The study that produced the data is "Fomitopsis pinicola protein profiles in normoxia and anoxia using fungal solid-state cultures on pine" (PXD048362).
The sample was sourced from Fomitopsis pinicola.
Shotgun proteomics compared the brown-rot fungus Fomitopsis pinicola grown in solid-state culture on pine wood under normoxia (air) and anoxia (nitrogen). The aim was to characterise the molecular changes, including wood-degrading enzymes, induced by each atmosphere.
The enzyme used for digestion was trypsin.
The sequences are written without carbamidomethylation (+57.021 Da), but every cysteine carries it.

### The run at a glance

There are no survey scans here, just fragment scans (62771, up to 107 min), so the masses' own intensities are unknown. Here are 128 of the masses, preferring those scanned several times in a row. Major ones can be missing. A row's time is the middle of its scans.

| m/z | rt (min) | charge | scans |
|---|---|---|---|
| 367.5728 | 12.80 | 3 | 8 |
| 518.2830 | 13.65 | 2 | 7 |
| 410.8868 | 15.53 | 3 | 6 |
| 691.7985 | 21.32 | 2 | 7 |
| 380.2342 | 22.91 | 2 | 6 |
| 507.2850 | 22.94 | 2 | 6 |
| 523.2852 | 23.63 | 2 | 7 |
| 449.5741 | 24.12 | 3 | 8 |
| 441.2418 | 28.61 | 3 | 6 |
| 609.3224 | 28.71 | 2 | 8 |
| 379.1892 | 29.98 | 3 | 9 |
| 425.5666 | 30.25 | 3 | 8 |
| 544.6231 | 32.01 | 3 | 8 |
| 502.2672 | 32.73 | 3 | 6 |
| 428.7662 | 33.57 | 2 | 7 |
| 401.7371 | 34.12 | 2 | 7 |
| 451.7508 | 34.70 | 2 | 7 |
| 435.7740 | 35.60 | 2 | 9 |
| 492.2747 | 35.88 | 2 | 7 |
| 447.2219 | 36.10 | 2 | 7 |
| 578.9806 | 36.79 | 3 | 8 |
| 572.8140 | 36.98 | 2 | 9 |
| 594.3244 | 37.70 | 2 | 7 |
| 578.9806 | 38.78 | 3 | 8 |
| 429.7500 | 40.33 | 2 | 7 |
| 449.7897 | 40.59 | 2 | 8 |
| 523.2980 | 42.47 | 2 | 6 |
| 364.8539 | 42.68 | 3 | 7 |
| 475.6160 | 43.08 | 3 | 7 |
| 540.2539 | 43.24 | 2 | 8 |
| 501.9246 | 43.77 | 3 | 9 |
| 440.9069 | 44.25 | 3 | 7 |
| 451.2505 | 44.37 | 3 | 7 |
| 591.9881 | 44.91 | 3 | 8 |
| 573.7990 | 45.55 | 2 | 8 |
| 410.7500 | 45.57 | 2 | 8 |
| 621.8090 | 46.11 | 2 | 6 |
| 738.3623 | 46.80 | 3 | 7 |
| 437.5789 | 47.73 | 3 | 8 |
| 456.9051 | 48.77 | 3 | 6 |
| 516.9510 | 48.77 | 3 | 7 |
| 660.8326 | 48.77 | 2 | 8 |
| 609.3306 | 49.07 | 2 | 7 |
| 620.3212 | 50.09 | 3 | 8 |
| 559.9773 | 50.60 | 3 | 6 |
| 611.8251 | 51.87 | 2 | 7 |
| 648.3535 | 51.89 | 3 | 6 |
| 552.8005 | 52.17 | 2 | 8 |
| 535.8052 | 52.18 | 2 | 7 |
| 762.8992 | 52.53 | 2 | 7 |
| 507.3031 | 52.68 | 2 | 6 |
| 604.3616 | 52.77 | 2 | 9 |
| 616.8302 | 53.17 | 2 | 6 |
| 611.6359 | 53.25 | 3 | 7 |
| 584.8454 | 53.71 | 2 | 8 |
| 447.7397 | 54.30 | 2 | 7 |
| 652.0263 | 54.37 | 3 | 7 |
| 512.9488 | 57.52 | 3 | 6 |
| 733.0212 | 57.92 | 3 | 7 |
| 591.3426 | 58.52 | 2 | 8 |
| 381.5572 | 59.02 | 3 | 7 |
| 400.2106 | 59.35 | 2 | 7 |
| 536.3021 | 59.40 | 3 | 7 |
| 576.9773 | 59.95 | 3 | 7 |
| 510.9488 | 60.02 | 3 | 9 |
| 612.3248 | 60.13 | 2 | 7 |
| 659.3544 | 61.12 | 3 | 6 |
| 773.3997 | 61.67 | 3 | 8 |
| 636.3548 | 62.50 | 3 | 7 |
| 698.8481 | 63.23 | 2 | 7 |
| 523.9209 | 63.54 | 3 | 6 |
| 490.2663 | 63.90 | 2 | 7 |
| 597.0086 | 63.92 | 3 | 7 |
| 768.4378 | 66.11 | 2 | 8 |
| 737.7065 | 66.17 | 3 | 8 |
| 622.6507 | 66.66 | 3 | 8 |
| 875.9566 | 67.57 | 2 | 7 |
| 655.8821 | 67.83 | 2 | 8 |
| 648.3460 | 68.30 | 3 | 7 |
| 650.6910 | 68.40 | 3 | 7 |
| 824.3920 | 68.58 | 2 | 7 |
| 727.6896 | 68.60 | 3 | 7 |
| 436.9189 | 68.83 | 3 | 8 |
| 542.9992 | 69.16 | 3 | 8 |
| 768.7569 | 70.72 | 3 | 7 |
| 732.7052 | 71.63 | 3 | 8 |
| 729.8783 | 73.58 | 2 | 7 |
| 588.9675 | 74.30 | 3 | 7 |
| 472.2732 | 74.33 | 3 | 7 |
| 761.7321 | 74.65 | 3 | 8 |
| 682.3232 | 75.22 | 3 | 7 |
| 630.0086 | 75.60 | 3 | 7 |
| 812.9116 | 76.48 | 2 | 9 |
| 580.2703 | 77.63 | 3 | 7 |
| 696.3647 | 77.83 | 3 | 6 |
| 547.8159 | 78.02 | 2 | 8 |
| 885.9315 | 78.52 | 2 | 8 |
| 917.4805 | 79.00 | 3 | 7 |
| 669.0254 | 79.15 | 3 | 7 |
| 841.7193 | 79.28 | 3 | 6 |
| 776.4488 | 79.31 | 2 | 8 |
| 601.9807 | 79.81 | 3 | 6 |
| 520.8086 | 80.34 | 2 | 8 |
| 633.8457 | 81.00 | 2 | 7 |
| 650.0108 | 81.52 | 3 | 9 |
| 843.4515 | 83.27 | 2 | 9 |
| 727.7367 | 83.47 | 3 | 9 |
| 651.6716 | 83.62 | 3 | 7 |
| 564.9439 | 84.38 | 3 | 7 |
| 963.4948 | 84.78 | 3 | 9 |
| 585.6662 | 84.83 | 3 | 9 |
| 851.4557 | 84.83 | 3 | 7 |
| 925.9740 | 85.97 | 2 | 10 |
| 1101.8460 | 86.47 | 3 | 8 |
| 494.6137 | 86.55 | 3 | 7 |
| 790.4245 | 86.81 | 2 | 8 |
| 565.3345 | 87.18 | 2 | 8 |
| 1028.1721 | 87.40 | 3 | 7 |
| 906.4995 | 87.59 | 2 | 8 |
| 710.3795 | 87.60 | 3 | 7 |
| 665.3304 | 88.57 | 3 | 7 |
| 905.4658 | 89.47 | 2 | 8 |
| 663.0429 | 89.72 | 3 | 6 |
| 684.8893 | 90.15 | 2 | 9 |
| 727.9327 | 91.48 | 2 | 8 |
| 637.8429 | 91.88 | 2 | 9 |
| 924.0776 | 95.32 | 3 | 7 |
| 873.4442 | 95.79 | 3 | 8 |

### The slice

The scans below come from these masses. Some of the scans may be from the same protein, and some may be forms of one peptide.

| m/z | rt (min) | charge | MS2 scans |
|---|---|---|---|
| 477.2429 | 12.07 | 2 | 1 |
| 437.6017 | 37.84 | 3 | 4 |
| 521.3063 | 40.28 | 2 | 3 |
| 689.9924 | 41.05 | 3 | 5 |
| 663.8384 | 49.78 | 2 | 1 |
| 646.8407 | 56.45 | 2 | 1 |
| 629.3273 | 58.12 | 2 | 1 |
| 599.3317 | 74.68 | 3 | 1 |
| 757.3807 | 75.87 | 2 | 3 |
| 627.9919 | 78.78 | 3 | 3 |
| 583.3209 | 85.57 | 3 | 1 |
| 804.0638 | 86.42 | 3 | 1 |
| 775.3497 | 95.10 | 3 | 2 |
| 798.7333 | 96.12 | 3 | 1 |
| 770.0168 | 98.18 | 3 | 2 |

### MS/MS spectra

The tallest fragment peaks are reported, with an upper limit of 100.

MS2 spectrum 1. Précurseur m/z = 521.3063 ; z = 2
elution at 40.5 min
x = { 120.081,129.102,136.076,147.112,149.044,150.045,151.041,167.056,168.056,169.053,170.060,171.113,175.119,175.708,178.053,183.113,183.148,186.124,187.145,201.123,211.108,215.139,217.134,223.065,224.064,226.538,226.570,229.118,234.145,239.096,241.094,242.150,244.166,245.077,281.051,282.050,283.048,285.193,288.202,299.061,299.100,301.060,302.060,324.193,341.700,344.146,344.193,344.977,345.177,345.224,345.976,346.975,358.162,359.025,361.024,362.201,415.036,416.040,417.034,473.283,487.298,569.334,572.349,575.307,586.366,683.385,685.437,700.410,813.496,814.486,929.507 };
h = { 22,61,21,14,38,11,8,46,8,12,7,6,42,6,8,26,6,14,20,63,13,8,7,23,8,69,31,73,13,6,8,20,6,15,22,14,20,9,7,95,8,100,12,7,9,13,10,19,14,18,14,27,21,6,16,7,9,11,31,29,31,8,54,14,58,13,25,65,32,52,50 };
Marked peaks: 175.119 (y1+ +R), 288.202 (y2+ +I), 345.224 (y3+ +G), 473.283 (y4+ +Q), 572.349 (y5+ +V), 700.410 (y6+ +Q), 813.496 (y7+ +I), 229.118 (b2+ +EV), 569.334 (b5+ +IQV), 683.385 (y6-NH3+), 211.108 (b2-H2O+), 324.193 (b3-H2O+), 201.123 (a2+)
Best match: EVIQVQGIR (very high, 99%)
Protein: Septin-type G domain-containing protein (FOMPIDRAFT_1170470, S8DQJ7, Fomitopsis schrenkii)

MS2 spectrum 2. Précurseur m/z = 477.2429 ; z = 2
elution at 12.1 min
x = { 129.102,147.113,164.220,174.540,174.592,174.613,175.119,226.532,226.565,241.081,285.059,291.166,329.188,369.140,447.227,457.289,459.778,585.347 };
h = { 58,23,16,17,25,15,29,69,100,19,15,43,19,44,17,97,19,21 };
Marked peaks: 147.113 (y1+ +K), 457.289 (y4+ +PGR), 585.347 (y5+ +Q), 241.081 (b2+ +(pyro)-QE), 369.140 (b3+ +Q), 129.102 (y1-H2O+)
Best match: (pyro)-QEQQPGRK (high, 95%)
Protein: Septin-type G domain-containing protein (FOMPIDRAFT_1170470, S8DQJ7, Fomitopsis schrenkii)

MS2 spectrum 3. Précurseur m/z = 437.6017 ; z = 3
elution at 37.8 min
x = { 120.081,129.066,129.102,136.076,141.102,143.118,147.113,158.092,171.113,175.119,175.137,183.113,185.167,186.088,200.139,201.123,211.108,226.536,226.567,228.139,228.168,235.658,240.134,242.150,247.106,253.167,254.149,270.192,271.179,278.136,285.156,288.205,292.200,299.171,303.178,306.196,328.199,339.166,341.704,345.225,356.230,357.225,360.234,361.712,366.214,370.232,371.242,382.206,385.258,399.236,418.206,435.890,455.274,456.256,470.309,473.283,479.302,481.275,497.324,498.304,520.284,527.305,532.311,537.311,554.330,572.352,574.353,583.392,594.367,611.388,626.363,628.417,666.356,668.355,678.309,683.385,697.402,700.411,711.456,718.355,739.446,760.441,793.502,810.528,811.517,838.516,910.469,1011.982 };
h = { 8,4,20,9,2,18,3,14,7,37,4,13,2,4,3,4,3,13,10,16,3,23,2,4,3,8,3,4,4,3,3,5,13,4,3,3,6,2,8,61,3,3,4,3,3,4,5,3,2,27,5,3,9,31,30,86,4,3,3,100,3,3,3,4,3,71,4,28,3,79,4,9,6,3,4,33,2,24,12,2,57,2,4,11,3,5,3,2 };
Against scan 1, the neutral mass is about 269.19 Da heavier. Shared peaks include that scan's y1+, y2+, y3+, y4+, y5+ and y6+. Shifted by that mass: that scan's b2+ to 498.304 (b4+ here), b5+ to 838.516 (b7+ here).
Marked peaks: 175.119 (y1+ +R), 288.205 (y2+ +I), 345.225 (y3+ +G), 473.283 (y4+ +Q), 572.352 (y5+ +V), 700.411 (y6+ +Q), 270.192 (b2+ +IR), 399.236 (b3+ +E), 498.304 (b4+ +V), 611.388 (b5+ +I), 306.196 (b5++), 739.446 (b6+ +Q), 838.516 (b7+ +V), 158.092 (y1-NH3+), 271.179 (y2-NH3+), 328.199 (y3-NH3+), 455.274 (y4-H2O+), 456.256 (y4-NH3+), 683.385 (y6-NH3+), 253.167 (b2-NH3+), 382.206 (b3-NH3+), 481.275 (b4-NH3+), 594.367 (b5-NH3+), 361.712 (b6-NH3++), 371.242 (a3+), 470.309 (a4+), 583.392 (a5+), 711.456 (a6+), 143.118 (internal-GI-CO), 171.113 (internal-GI), 186.088 (internal-QG), 242.150 (internal-IQ), 285.156 (internal-VQG), 299.171 (internal-QGI)
Best match: IREVIQVQGIR (very high, 99%)
Protein: Septin-type G domain-containing protein (FOMPIDRAFT_1170470, S8DQJ7, Fomitopsis schrenkii)

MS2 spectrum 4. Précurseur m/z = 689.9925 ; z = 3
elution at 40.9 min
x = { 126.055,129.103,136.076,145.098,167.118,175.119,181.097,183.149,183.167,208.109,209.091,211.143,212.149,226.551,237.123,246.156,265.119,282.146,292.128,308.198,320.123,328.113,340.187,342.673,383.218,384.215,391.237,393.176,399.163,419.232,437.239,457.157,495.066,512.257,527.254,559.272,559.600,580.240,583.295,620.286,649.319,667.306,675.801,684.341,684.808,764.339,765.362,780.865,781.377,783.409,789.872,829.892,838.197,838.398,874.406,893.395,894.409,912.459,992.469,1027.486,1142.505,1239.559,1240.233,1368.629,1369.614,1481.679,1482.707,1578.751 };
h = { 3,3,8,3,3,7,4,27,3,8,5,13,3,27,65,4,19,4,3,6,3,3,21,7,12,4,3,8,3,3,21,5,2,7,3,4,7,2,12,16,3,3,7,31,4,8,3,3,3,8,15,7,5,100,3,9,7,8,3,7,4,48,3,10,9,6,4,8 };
Marked peaks: 175.119 (y1+ +R), 246.156 (y2+ +A), 383.218 (y3+ +H), 512.257 (y4+ +E), 583.295 (y5+ +A), 684.341 (y6+ +T), 342.673 (y6++), 783.409 (y7+ +V), 912.459 (y8+ +E), 1027.486 (y9+ +D), 1142.505 (y10+ +D), 1239.559 (y11+ +P), 620.286 (y11++), 684.808 (y12++ +E), 1481.679 (y13+ +I), 1578.751 (y14+ +P), 789.872 (y14++), 838.398 (y15++ +P), 559.272 (y15+++), 265.119 (b2+ +TY), 393.176 (b3+ +Q), 667.306 (y6-NH3+), 675.801 (y12-H2O++), 780.865 (y14-H2O++), 829.892 (y15-NH3++), 237.123 (a2+), 183.149 (internal-PI-CO), 211.143 (internal-PI), 292.128 (internal-YQ), 308.198 (internal-PPI), 328.113 (internal-PDD), 340.187 (internal-PIE), 437.239 (internal-PPIE), 457.157 (internal-EPDD), 649.319 (internal-PPIEPD), 136.076 (Imm-Y), 212.149 (internal-PI isotope)
Best match: TYQPPIEPDDEVTAEHAR (very high, 99%)
Protein: Septin-type G domain-containing protein (FOMPIDRAFT_1170470, S8DQJ7, Fomitopsis schrenkii)

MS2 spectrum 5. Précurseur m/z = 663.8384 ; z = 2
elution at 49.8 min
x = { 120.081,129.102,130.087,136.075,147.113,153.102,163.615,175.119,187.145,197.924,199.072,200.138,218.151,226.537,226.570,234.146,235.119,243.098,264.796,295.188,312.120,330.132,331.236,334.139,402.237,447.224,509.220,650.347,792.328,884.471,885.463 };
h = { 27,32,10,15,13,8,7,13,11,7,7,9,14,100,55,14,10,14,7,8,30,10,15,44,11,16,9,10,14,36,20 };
Marked peaks: 147.113 (y1+ +K), 234.146 (y2+ +S), 402.237 (y4+ +PA), 650.347 (y6+ +TF), 884.471 (y8+ +PH), 243.098 (b2+ +(ac)-AE), 330.132 (b3+ +S), 129.102 (y1-H2O+), 130.087 (y1-NH3+), 312.120 (b3-H2O+), 120.081 (Imm-F)
Best match: (ac)-AESIPHTFPASK (very high, 99%)
Protein: non-specific serine/threonine protein kinase (FOMPIDRAFT_1149531, S8DXQ3, Fomitopsis schrenkii)

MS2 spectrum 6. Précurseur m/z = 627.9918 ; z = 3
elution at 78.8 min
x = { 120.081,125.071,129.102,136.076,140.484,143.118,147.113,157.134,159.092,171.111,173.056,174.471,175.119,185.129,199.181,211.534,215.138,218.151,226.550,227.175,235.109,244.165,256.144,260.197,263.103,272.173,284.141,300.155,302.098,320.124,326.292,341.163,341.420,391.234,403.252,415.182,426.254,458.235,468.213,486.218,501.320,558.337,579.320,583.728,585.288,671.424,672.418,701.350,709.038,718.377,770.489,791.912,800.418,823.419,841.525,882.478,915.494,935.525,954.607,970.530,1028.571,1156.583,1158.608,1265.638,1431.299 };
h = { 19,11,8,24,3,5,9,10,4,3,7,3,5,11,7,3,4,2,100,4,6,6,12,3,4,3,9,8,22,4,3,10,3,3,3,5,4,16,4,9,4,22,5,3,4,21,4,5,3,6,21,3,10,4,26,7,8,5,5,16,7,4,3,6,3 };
Marked peaks: 147.113 (y1+ +K), 260.197 (y2+ +L), 579.320 (y5+ +GDF), 935.525 (y8+ +IKD), 1265.638 (y11+ +SNE), 718.377 (y13++ +GL), 791.912 (y14++ +F), 185.129 (b2+ +IA), 300.155 (b3+ +D), 129.102 (y1-H2O+), 157.134 (a2+), 120.081 (Imm-F)
Best match: IADFGLSNEIKDGDFLK (high, 90%)
Protein: non-specific serine/threonine protein kinase (FOMPIDRAFT_1149531, S8DXQ3, Fomitopsis schrenkii)
Probable co-eluting peptide: DGELAVLGVVGAR (2+, m/z 628.35): 173.056 (b2+), 175.119 (y1+), 302.098 (b3+), 415.182 (b4+), 486.218 (b5+), 558.337 (y6+), 585.288 (b6+), 671.424 (y7+), 770.489 (y8+), 841.525 (y9+), 954.607 (y10+)

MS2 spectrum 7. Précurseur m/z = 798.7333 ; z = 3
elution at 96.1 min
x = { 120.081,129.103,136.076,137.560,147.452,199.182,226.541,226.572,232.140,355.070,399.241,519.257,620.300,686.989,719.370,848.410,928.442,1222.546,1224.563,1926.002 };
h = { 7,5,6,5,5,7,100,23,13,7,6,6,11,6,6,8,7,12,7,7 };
Marked peaks: 232.140 (y2+ +GR), 519.257 (y5+ +TAD), 620.300 (y6+ +T), 719.370 (y7+ +V), 848.410 (y8+ +E), 1222.546 (y12+), 199.182 (a2+), 120.081 (Imm-F)
Best match: ILGEAMPFSIIGSTEEVTTADGR (high, 90%)
Protein: Septin-type G domain-containing protein (FOMPIDRAFT_1170470, S8DQJ7, Fomitopsis schrenkii)

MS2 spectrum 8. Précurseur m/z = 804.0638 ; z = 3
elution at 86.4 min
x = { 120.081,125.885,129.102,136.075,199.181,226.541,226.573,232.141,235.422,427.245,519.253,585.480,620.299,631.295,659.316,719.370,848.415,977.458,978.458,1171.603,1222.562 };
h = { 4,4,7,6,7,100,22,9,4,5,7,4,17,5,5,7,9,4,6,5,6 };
Against scan 7, the neutral mass is about 15.99 Da heavier. Recurring here: scan 7's y2+, y5+, y6+, y7+, y8+ and y12+.
Marked peaks: 232.141 (y2+ +GR), 519.253 (y5+ +TAD), 620.299 (y6+ +T), 719.370 (y7+ +V), 848.415 (y8+ +E), 977.458 (y9+ +E), 1222.562 (y12+ +GST), 659.316 (y13-H2O++), 199.181 (a2+), 120.081 (Imm-F)
Best match: ILGEAM(ox)PFSIIGSTEEVTTADGR (high, 90%)
Protein: Septin-type G domain-containing protein (FOMPIDRAFT_1170470, S8DQJ7, Fomitopsis schrenkii)

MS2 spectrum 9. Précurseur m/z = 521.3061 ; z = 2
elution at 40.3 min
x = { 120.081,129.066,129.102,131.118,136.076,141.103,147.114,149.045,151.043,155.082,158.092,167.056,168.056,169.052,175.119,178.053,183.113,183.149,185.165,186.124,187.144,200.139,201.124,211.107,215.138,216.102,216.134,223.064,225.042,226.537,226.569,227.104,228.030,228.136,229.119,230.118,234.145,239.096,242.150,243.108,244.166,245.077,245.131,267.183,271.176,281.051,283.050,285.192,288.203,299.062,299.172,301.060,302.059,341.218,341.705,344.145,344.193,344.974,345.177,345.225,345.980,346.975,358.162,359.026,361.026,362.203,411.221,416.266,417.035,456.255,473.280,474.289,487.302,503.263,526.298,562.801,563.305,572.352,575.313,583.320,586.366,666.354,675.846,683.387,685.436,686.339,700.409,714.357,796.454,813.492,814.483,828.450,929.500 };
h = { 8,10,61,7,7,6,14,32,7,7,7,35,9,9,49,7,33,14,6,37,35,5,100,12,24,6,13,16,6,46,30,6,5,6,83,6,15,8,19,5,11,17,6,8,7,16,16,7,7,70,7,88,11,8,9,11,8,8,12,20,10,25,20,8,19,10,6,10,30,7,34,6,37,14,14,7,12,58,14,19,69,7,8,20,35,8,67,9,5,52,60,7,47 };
The same precursor as scan 1 and at about the same time. Shared peaks include scan 1's b2+, y1+, y2+, y3+, y4+, y5+, y6+ and y7+.
Marked peaks: 175.119 (y1+ +R), 288.203 (y2+ +I), 345.225 (y3+ +G), 473.280 (y4+ +Q), 572.352 (y5+ +V), 700.409 (y6+ +Q), 813.492 (y7+ +I), 229.119 (b2+ +EV), 158.092 (y1-NH3+), 271.176 (y2-NH3+), 456.255 (y4-NH3+), 683.387 (y6-NH3+), 211.107 (b2-H2O+), 201.124 (a2+), 299.172 (internal-QGI), 341.218 (internal-VIQ)
Best match: EVIQVQGIR (very high, 99%)
Protein: Septin-type G domain-containing protein (FOMPIDRAFT_1170470, S8DQJ7, Fomitopsis schrenkii)

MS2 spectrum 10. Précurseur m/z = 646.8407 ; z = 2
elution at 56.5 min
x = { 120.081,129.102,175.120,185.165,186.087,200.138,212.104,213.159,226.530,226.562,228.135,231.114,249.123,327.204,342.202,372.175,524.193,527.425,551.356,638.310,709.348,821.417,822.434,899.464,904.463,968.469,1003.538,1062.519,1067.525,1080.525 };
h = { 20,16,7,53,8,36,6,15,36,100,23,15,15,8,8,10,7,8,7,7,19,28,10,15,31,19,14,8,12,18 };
Marked peaks: 638.310 (y6+), 709.348 (y7+ +A), 822.434 (y8+ +I), 1080.525 (y10+ +EE), 213.159 (b2+ +VI), 342.202 (b3+ +E), 129.102 (y1-H2O+), 1062.519 (y10-H2O+), 185.165 (a2+), 372.175 (internal-IEE), 120.081 (Imm-F)
Best match: VIEEIAEGTFGK (high, 90%)
Protein: non-specific serine/threonine protein kinase (FOMPIDRAFT_1149531, S8DXQ3, Fomitopsis schrenkii)

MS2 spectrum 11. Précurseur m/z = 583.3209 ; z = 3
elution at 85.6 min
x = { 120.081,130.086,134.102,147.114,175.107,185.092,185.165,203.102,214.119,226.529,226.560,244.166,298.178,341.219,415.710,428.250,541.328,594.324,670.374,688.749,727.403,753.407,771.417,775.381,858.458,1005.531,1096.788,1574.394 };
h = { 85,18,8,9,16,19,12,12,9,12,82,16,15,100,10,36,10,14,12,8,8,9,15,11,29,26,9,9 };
Marked peaks: 147.114 (y1+ +K), 244.166 (y2+ +P), 341.219 (y3+ +P), 428.250 (y4+ +S), 541.328 (y5+ +L), 670.374 (y6+ +E), 771.417 (y7+ +T), 858.458 (y8+ +S), 1005.531 (y9+ +F), 203.102 (b2+ +TT), 130.086 (y1-NH3+), 753.407 (y7-H2O+), 185.092 (b2-H2O+), 298.178 (b3-H2O+), 175.107 (a2+), 214.119 (internal-VN), 120.081 (Imm-F)
Best match: TTLVNTLFSTELSPPK (very high, 99%)
Protein: Septin-type G domain-containing protein (FOMPIDRAFT_1170470, S8DQJ7, Fomitopsis schrenkii)

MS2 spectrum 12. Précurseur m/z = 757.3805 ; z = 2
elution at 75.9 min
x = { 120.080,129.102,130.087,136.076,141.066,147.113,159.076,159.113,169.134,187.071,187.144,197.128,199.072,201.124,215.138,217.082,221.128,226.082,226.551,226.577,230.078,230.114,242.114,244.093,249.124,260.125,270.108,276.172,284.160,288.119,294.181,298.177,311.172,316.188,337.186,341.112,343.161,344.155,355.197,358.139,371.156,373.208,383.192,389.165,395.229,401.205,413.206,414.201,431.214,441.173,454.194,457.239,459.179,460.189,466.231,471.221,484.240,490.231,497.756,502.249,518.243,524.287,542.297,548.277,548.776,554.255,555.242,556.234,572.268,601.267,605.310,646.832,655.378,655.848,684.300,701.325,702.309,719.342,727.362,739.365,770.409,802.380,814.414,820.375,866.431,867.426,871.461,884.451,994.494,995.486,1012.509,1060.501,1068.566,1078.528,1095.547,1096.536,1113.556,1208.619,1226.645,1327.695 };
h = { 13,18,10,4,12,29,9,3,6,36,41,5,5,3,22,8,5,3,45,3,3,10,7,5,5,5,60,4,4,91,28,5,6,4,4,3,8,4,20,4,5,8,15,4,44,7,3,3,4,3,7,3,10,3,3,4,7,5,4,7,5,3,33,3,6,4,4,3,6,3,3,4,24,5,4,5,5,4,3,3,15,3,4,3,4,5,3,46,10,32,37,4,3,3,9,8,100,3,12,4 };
Marked peaks: 147.113 (y1+ +K), 294.181 (y2+ +F), 395.229 (y3+ +T), 542.297 (y4+ +F), 655.378 (y5+ +L), 770.409 (y6+ +D), 884.451 (y7+ +N), 1012.509 (y8+ +Q), 1113.556 (y9+ +T), 1226.645 (y10+ +L), 1327.695 (y11+ +T), 187.071 (b2+ +AD), 288.119 (b3+ +T), 401.205 (b4+ +L), 502.249 (b5+ +T), 129.102 (y1-H2O+), 130.087 (y1-NH3+), 276.172 (y2-H2O+), 524.287 (y4-H2O+), 867.426 (y7-NH3+), 994.494 (y8-H2O+), 995.486 (y8-NH3+), 497.756 (y8-H2O++), 1095.547 (y9-H2O+), 1096.536 (y9-NH3+), 548.277 (y9-H2O++), 605.310 (y10-NH3++), 270.108 (b3-H2O+), 383.192 (b4-H2O+), 484.240 (b5-H2O+), 159.076 (a2+), 260.125 (a3+), 373.208 (a4+), 187.144 (internal-TL-CO), 197.128 (internal-TL-H2O), 199.072 (internal-DT-H2O), 215.138 (internal-TL), 217.082 (internal-DT), 221.128 (internal-FT-CO), 230.078 (internal-ND), 230.114 (internal-TQ), 249.124 (internal-FT), 298.177 (internal-TLT-H2O), 316.188 (internal-TLT), 343.161 (internal-NDL), 344.155 (internal-TQN), 431.214 (internal-DTLT), 457.239 (internal-LTQN), 471.221 (internal-QNDL), 490.231 (internal-NDLF), 120.080 (Imm-F)
Best match: ADTLTQNDLFTFK (very high, 99%)
Protein: Septin-type G domain-containing protein (FOMPIDRAFT_1170470, S8DQJ7, Fomitopsis schrenkii)

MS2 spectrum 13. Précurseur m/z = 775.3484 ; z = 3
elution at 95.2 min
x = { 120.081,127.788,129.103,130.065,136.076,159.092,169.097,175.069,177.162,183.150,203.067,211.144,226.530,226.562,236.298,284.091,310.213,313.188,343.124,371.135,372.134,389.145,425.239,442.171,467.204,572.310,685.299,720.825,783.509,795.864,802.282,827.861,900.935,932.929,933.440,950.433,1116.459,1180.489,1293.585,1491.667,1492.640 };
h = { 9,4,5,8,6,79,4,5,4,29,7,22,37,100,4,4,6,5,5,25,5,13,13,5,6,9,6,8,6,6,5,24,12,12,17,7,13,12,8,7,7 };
Marked peaks: 685.299 (y5+), 950.433 (y7+ +QH), 1180.489 (y9+ +DD), 720.825 (y11++ +FI), 827.861 (y13++ +VD), 932.929 (y15++ +PI), 203.067 (b2+ +DS), 389.145 (b3+ +W), 467.204 (y7-NH3++), 795.864 (y13-CH4SO++), 900.935 (y15-CH4SO++), 371.135 (b3-H2O+), 442.171 (b4-H2O+), 175.069 (a2+), 310.213 (internal-PIV), 425.239 (internal-PIVD), 572.310 (internal-PIVDF), 120.081 (Imm-F), 136.076 (Imm-Y), 159.092 (Imm-W)
Best match: DSWAPIVDFIDDQHEAYM(ox)R (high, 90%)
Protein: Septin-type G domain-containing protein (FOMPIDRAFT_1170470, S8DQJ7, Fomitopsis schrenkii)

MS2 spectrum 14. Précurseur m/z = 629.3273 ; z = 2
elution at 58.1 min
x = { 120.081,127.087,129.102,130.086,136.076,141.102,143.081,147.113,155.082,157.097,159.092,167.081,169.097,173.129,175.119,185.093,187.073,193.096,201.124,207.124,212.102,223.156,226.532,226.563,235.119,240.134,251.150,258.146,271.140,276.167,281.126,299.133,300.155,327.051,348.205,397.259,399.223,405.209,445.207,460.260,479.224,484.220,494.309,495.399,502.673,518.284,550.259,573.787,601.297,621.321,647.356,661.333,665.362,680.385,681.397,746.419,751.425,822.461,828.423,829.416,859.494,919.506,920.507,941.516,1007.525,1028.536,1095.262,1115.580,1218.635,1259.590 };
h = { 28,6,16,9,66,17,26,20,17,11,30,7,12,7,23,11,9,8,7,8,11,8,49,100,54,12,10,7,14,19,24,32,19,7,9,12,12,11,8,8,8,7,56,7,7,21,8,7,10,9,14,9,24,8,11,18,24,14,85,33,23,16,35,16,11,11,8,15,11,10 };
Marked peaks: 175.119 (y1+ +R), 276.167 (y2+ +T), 405.209 (y3+ +E), 665.362 (y5+ +FI), 828.423 (y6+ +Y), 941.516 (y7+ +I), 1028.536 (y8+ +S), 1115.580 (y9+ +S), 143.081 (b2+ +AA), 647.356 (y5-H2O+), 212.102 (b3-H2O+), 299.133 (b4-H2O+), 120.081 (Imm-F), 136.076 (Imm-Y)
Best match: AASSIYFIETR (very high, 99%)
Protein: non-specific serine/threonine protein kinase (FOMPIDRAFT_1149531, S8DXQ3, Fomitopsis schrenkii)
Probable co-eluting peptide: YGPSLM(ox)PGGSPAAWPHIK (3+, m/z 627.98): 147.113 (y1+), 397.259 (y3+), 494.309 (y4+), 680.385 (y5+), 751.425 (y6+), 822.461 (y7+)

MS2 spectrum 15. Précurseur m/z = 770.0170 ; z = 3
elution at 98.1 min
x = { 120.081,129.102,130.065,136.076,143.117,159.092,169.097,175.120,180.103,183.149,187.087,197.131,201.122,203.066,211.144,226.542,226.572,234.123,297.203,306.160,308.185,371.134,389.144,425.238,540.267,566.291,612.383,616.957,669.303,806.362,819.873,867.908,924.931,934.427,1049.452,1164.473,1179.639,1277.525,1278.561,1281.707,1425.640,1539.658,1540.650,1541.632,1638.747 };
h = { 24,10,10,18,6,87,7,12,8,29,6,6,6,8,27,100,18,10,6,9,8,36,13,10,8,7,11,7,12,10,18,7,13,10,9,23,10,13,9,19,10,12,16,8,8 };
Relative to scan 13, the neutral mass is about 15.99 Da lighter. Shared peaks include scan 13's b2+ and b3+. Shifted by that mass, divided by the ion's charge: scan 13's y5+ to 669.303, y7+ to 934.427, y9+ to 1164.473, y13++ to 819.873, y15++ to 924.931.
Marked peaks: 175.120 (y1+ +R), 306.160 (y2+ +M), 540.267 (y4+ +AY), 669.303 (y5+ +E), 806.362 (y6+ +H), 934.427 (y7+ +Q), 1049.452 (y8+ +D), 1164.473 (y9+ +D), 1539.658 (y12+ +DFI), 1638.747 (y13+ +V), 819.873 (y13++), 924.931 (y15++ +PI), 203.066 (b2+ +DS), 389.144 (b3+ +W), 867.908 (y14-NH3++), 371.134 (b3-H2O+), 169.097 (internal-AP), 183.149 (internal-PI-CO), 211.144 (internal-PI), 425.238 (internal-PIVD), 120.081 (Imm-F), 136.076 (Imm-Y), 159.092 (Imm-W), 1540.650 (y12+ isotope)
Best match: DSWAPIVDFIDDQHEAYMR (very high, 99%)
Protein: Septin-type G domain-containing protein (FOMPIDRAFT_1170470, S8DQJ7, Fomitopsis schrenkii)

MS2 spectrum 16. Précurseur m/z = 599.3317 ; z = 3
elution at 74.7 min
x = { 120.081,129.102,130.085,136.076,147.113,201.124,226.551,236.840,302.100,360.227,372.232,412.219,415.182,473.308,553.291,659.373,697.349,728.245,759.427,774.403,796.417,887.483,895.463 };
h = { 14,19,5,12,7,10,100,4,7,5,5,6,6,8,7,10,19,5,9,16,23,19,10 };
Marked peaks: 147.113 (y1+ +K), 360.227 (y3+ +NV), 473.308 (y4+ +L), 659.373 (y6+ +AD), 774.403 (y7+ +D), 887.483 (y8+ +L), 697.349 (b6+), 796.417 (b7+ +V), 129.102 (y1-H2O+), 130.085 (y1-NH3+), 201.124 (a2+), 302.100 (internal-DAD), 415.182 (internal-LDAD)
Best match: DLKPENVLLDADLNVK (very high, 99%)
Protein: non-specific serine/threonine protein kinase (FOMPIDRAFT_1149531, S8DXQ3, Fomitopsis schrenkii)

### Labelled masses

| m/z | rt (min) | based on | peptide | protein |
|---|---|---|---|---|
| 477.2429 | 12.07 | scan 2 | (pyro)-QEQQPGRK | Septin-type G domain-containing protein (S8DQJ7) |
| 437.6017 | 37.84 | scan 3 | IREVIQVQGIR | Septin-type G domain-containing protein (S8DQJ7) |
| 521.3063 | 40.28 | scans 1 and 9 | EVIQVQGIR | Septin-type G domain-containing protein (S8DQJ7) |
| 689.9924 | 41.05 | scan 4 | TYQPPIEPDDEVTAEHAR | Septin-type G domain-containing protein (S8DQJ7) |
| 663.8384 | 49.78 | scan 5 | (ac)-AESIPHTFPASK | non-specific serine/threonine protein kinase (S8DXQ3) |
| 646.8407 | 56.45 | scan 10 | VIEEIAEGTFGK | non-specific serine/threonine protein kinase (S8DXQ3) |
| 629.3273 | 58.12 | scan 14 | AASSIYFIETR | non-specific serine/threonine protein kinase (S8DXQ3) |
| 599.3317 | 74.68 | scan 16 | DLKPENVLLDADLNVK | non-specific serine/threonine protein kinase (S8DXQ3) |
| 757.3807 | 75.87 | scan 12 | ADTLTQNDLFTFK | Septin-type G domain-containing protein (S8DQJ7) |
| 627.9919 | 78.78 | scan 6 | IADFGLSNEIKDGDFLK | non-specific serine/threonine protein kinase (S8DXQ3) |
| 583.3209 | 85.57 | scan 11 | TTLVNTLFSTELSPPK | Septin-type G domain-containing protein (S8DQJ7) |
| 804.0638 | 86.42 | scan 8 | ILGEAM(ox)PFSIIGSTEEVTTADGR | Septin-type G domain-containing protein (S8DQJ7) |
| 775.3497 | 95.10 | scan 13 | DSWAPIVDFIDDQHEAYM(ox)R | Septin-type G domain-containing protein (S8DQJ7) |
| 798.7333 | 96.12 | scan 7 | ILGEAMPFSIIGSTEEVTTADGR | Septin-type G domain-containing protein (S8DQJ7) |
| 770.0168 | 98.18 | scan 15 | DSWAPIVDFIDDQHEAYMR | Septin-type G domain-containing protein (S8DQJ7) |

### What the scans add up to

- Scans 1, 2, 3, 4, 7, 8, 9, 11, 12, 13 and 15: 8 peptides of Septin-type G domain-containing protein (FOMPIDRAFT_1170470, S8DQJ7, Fomitopsis schrenkii). These scans cover residues 45-60, 108-134, 179-191 and 194-245 of its 385 residues.
- Scans 5, 6, 10, 14 and 16: 5 peptides of non-specific serine/threonine protein kinase (FOMPIDRAFT_1149531, S8DXQ3, Fomitopsis schrenkii). These scans cover residues 2-13, 19-30, 139-171 and 533-543 of its 639 residues.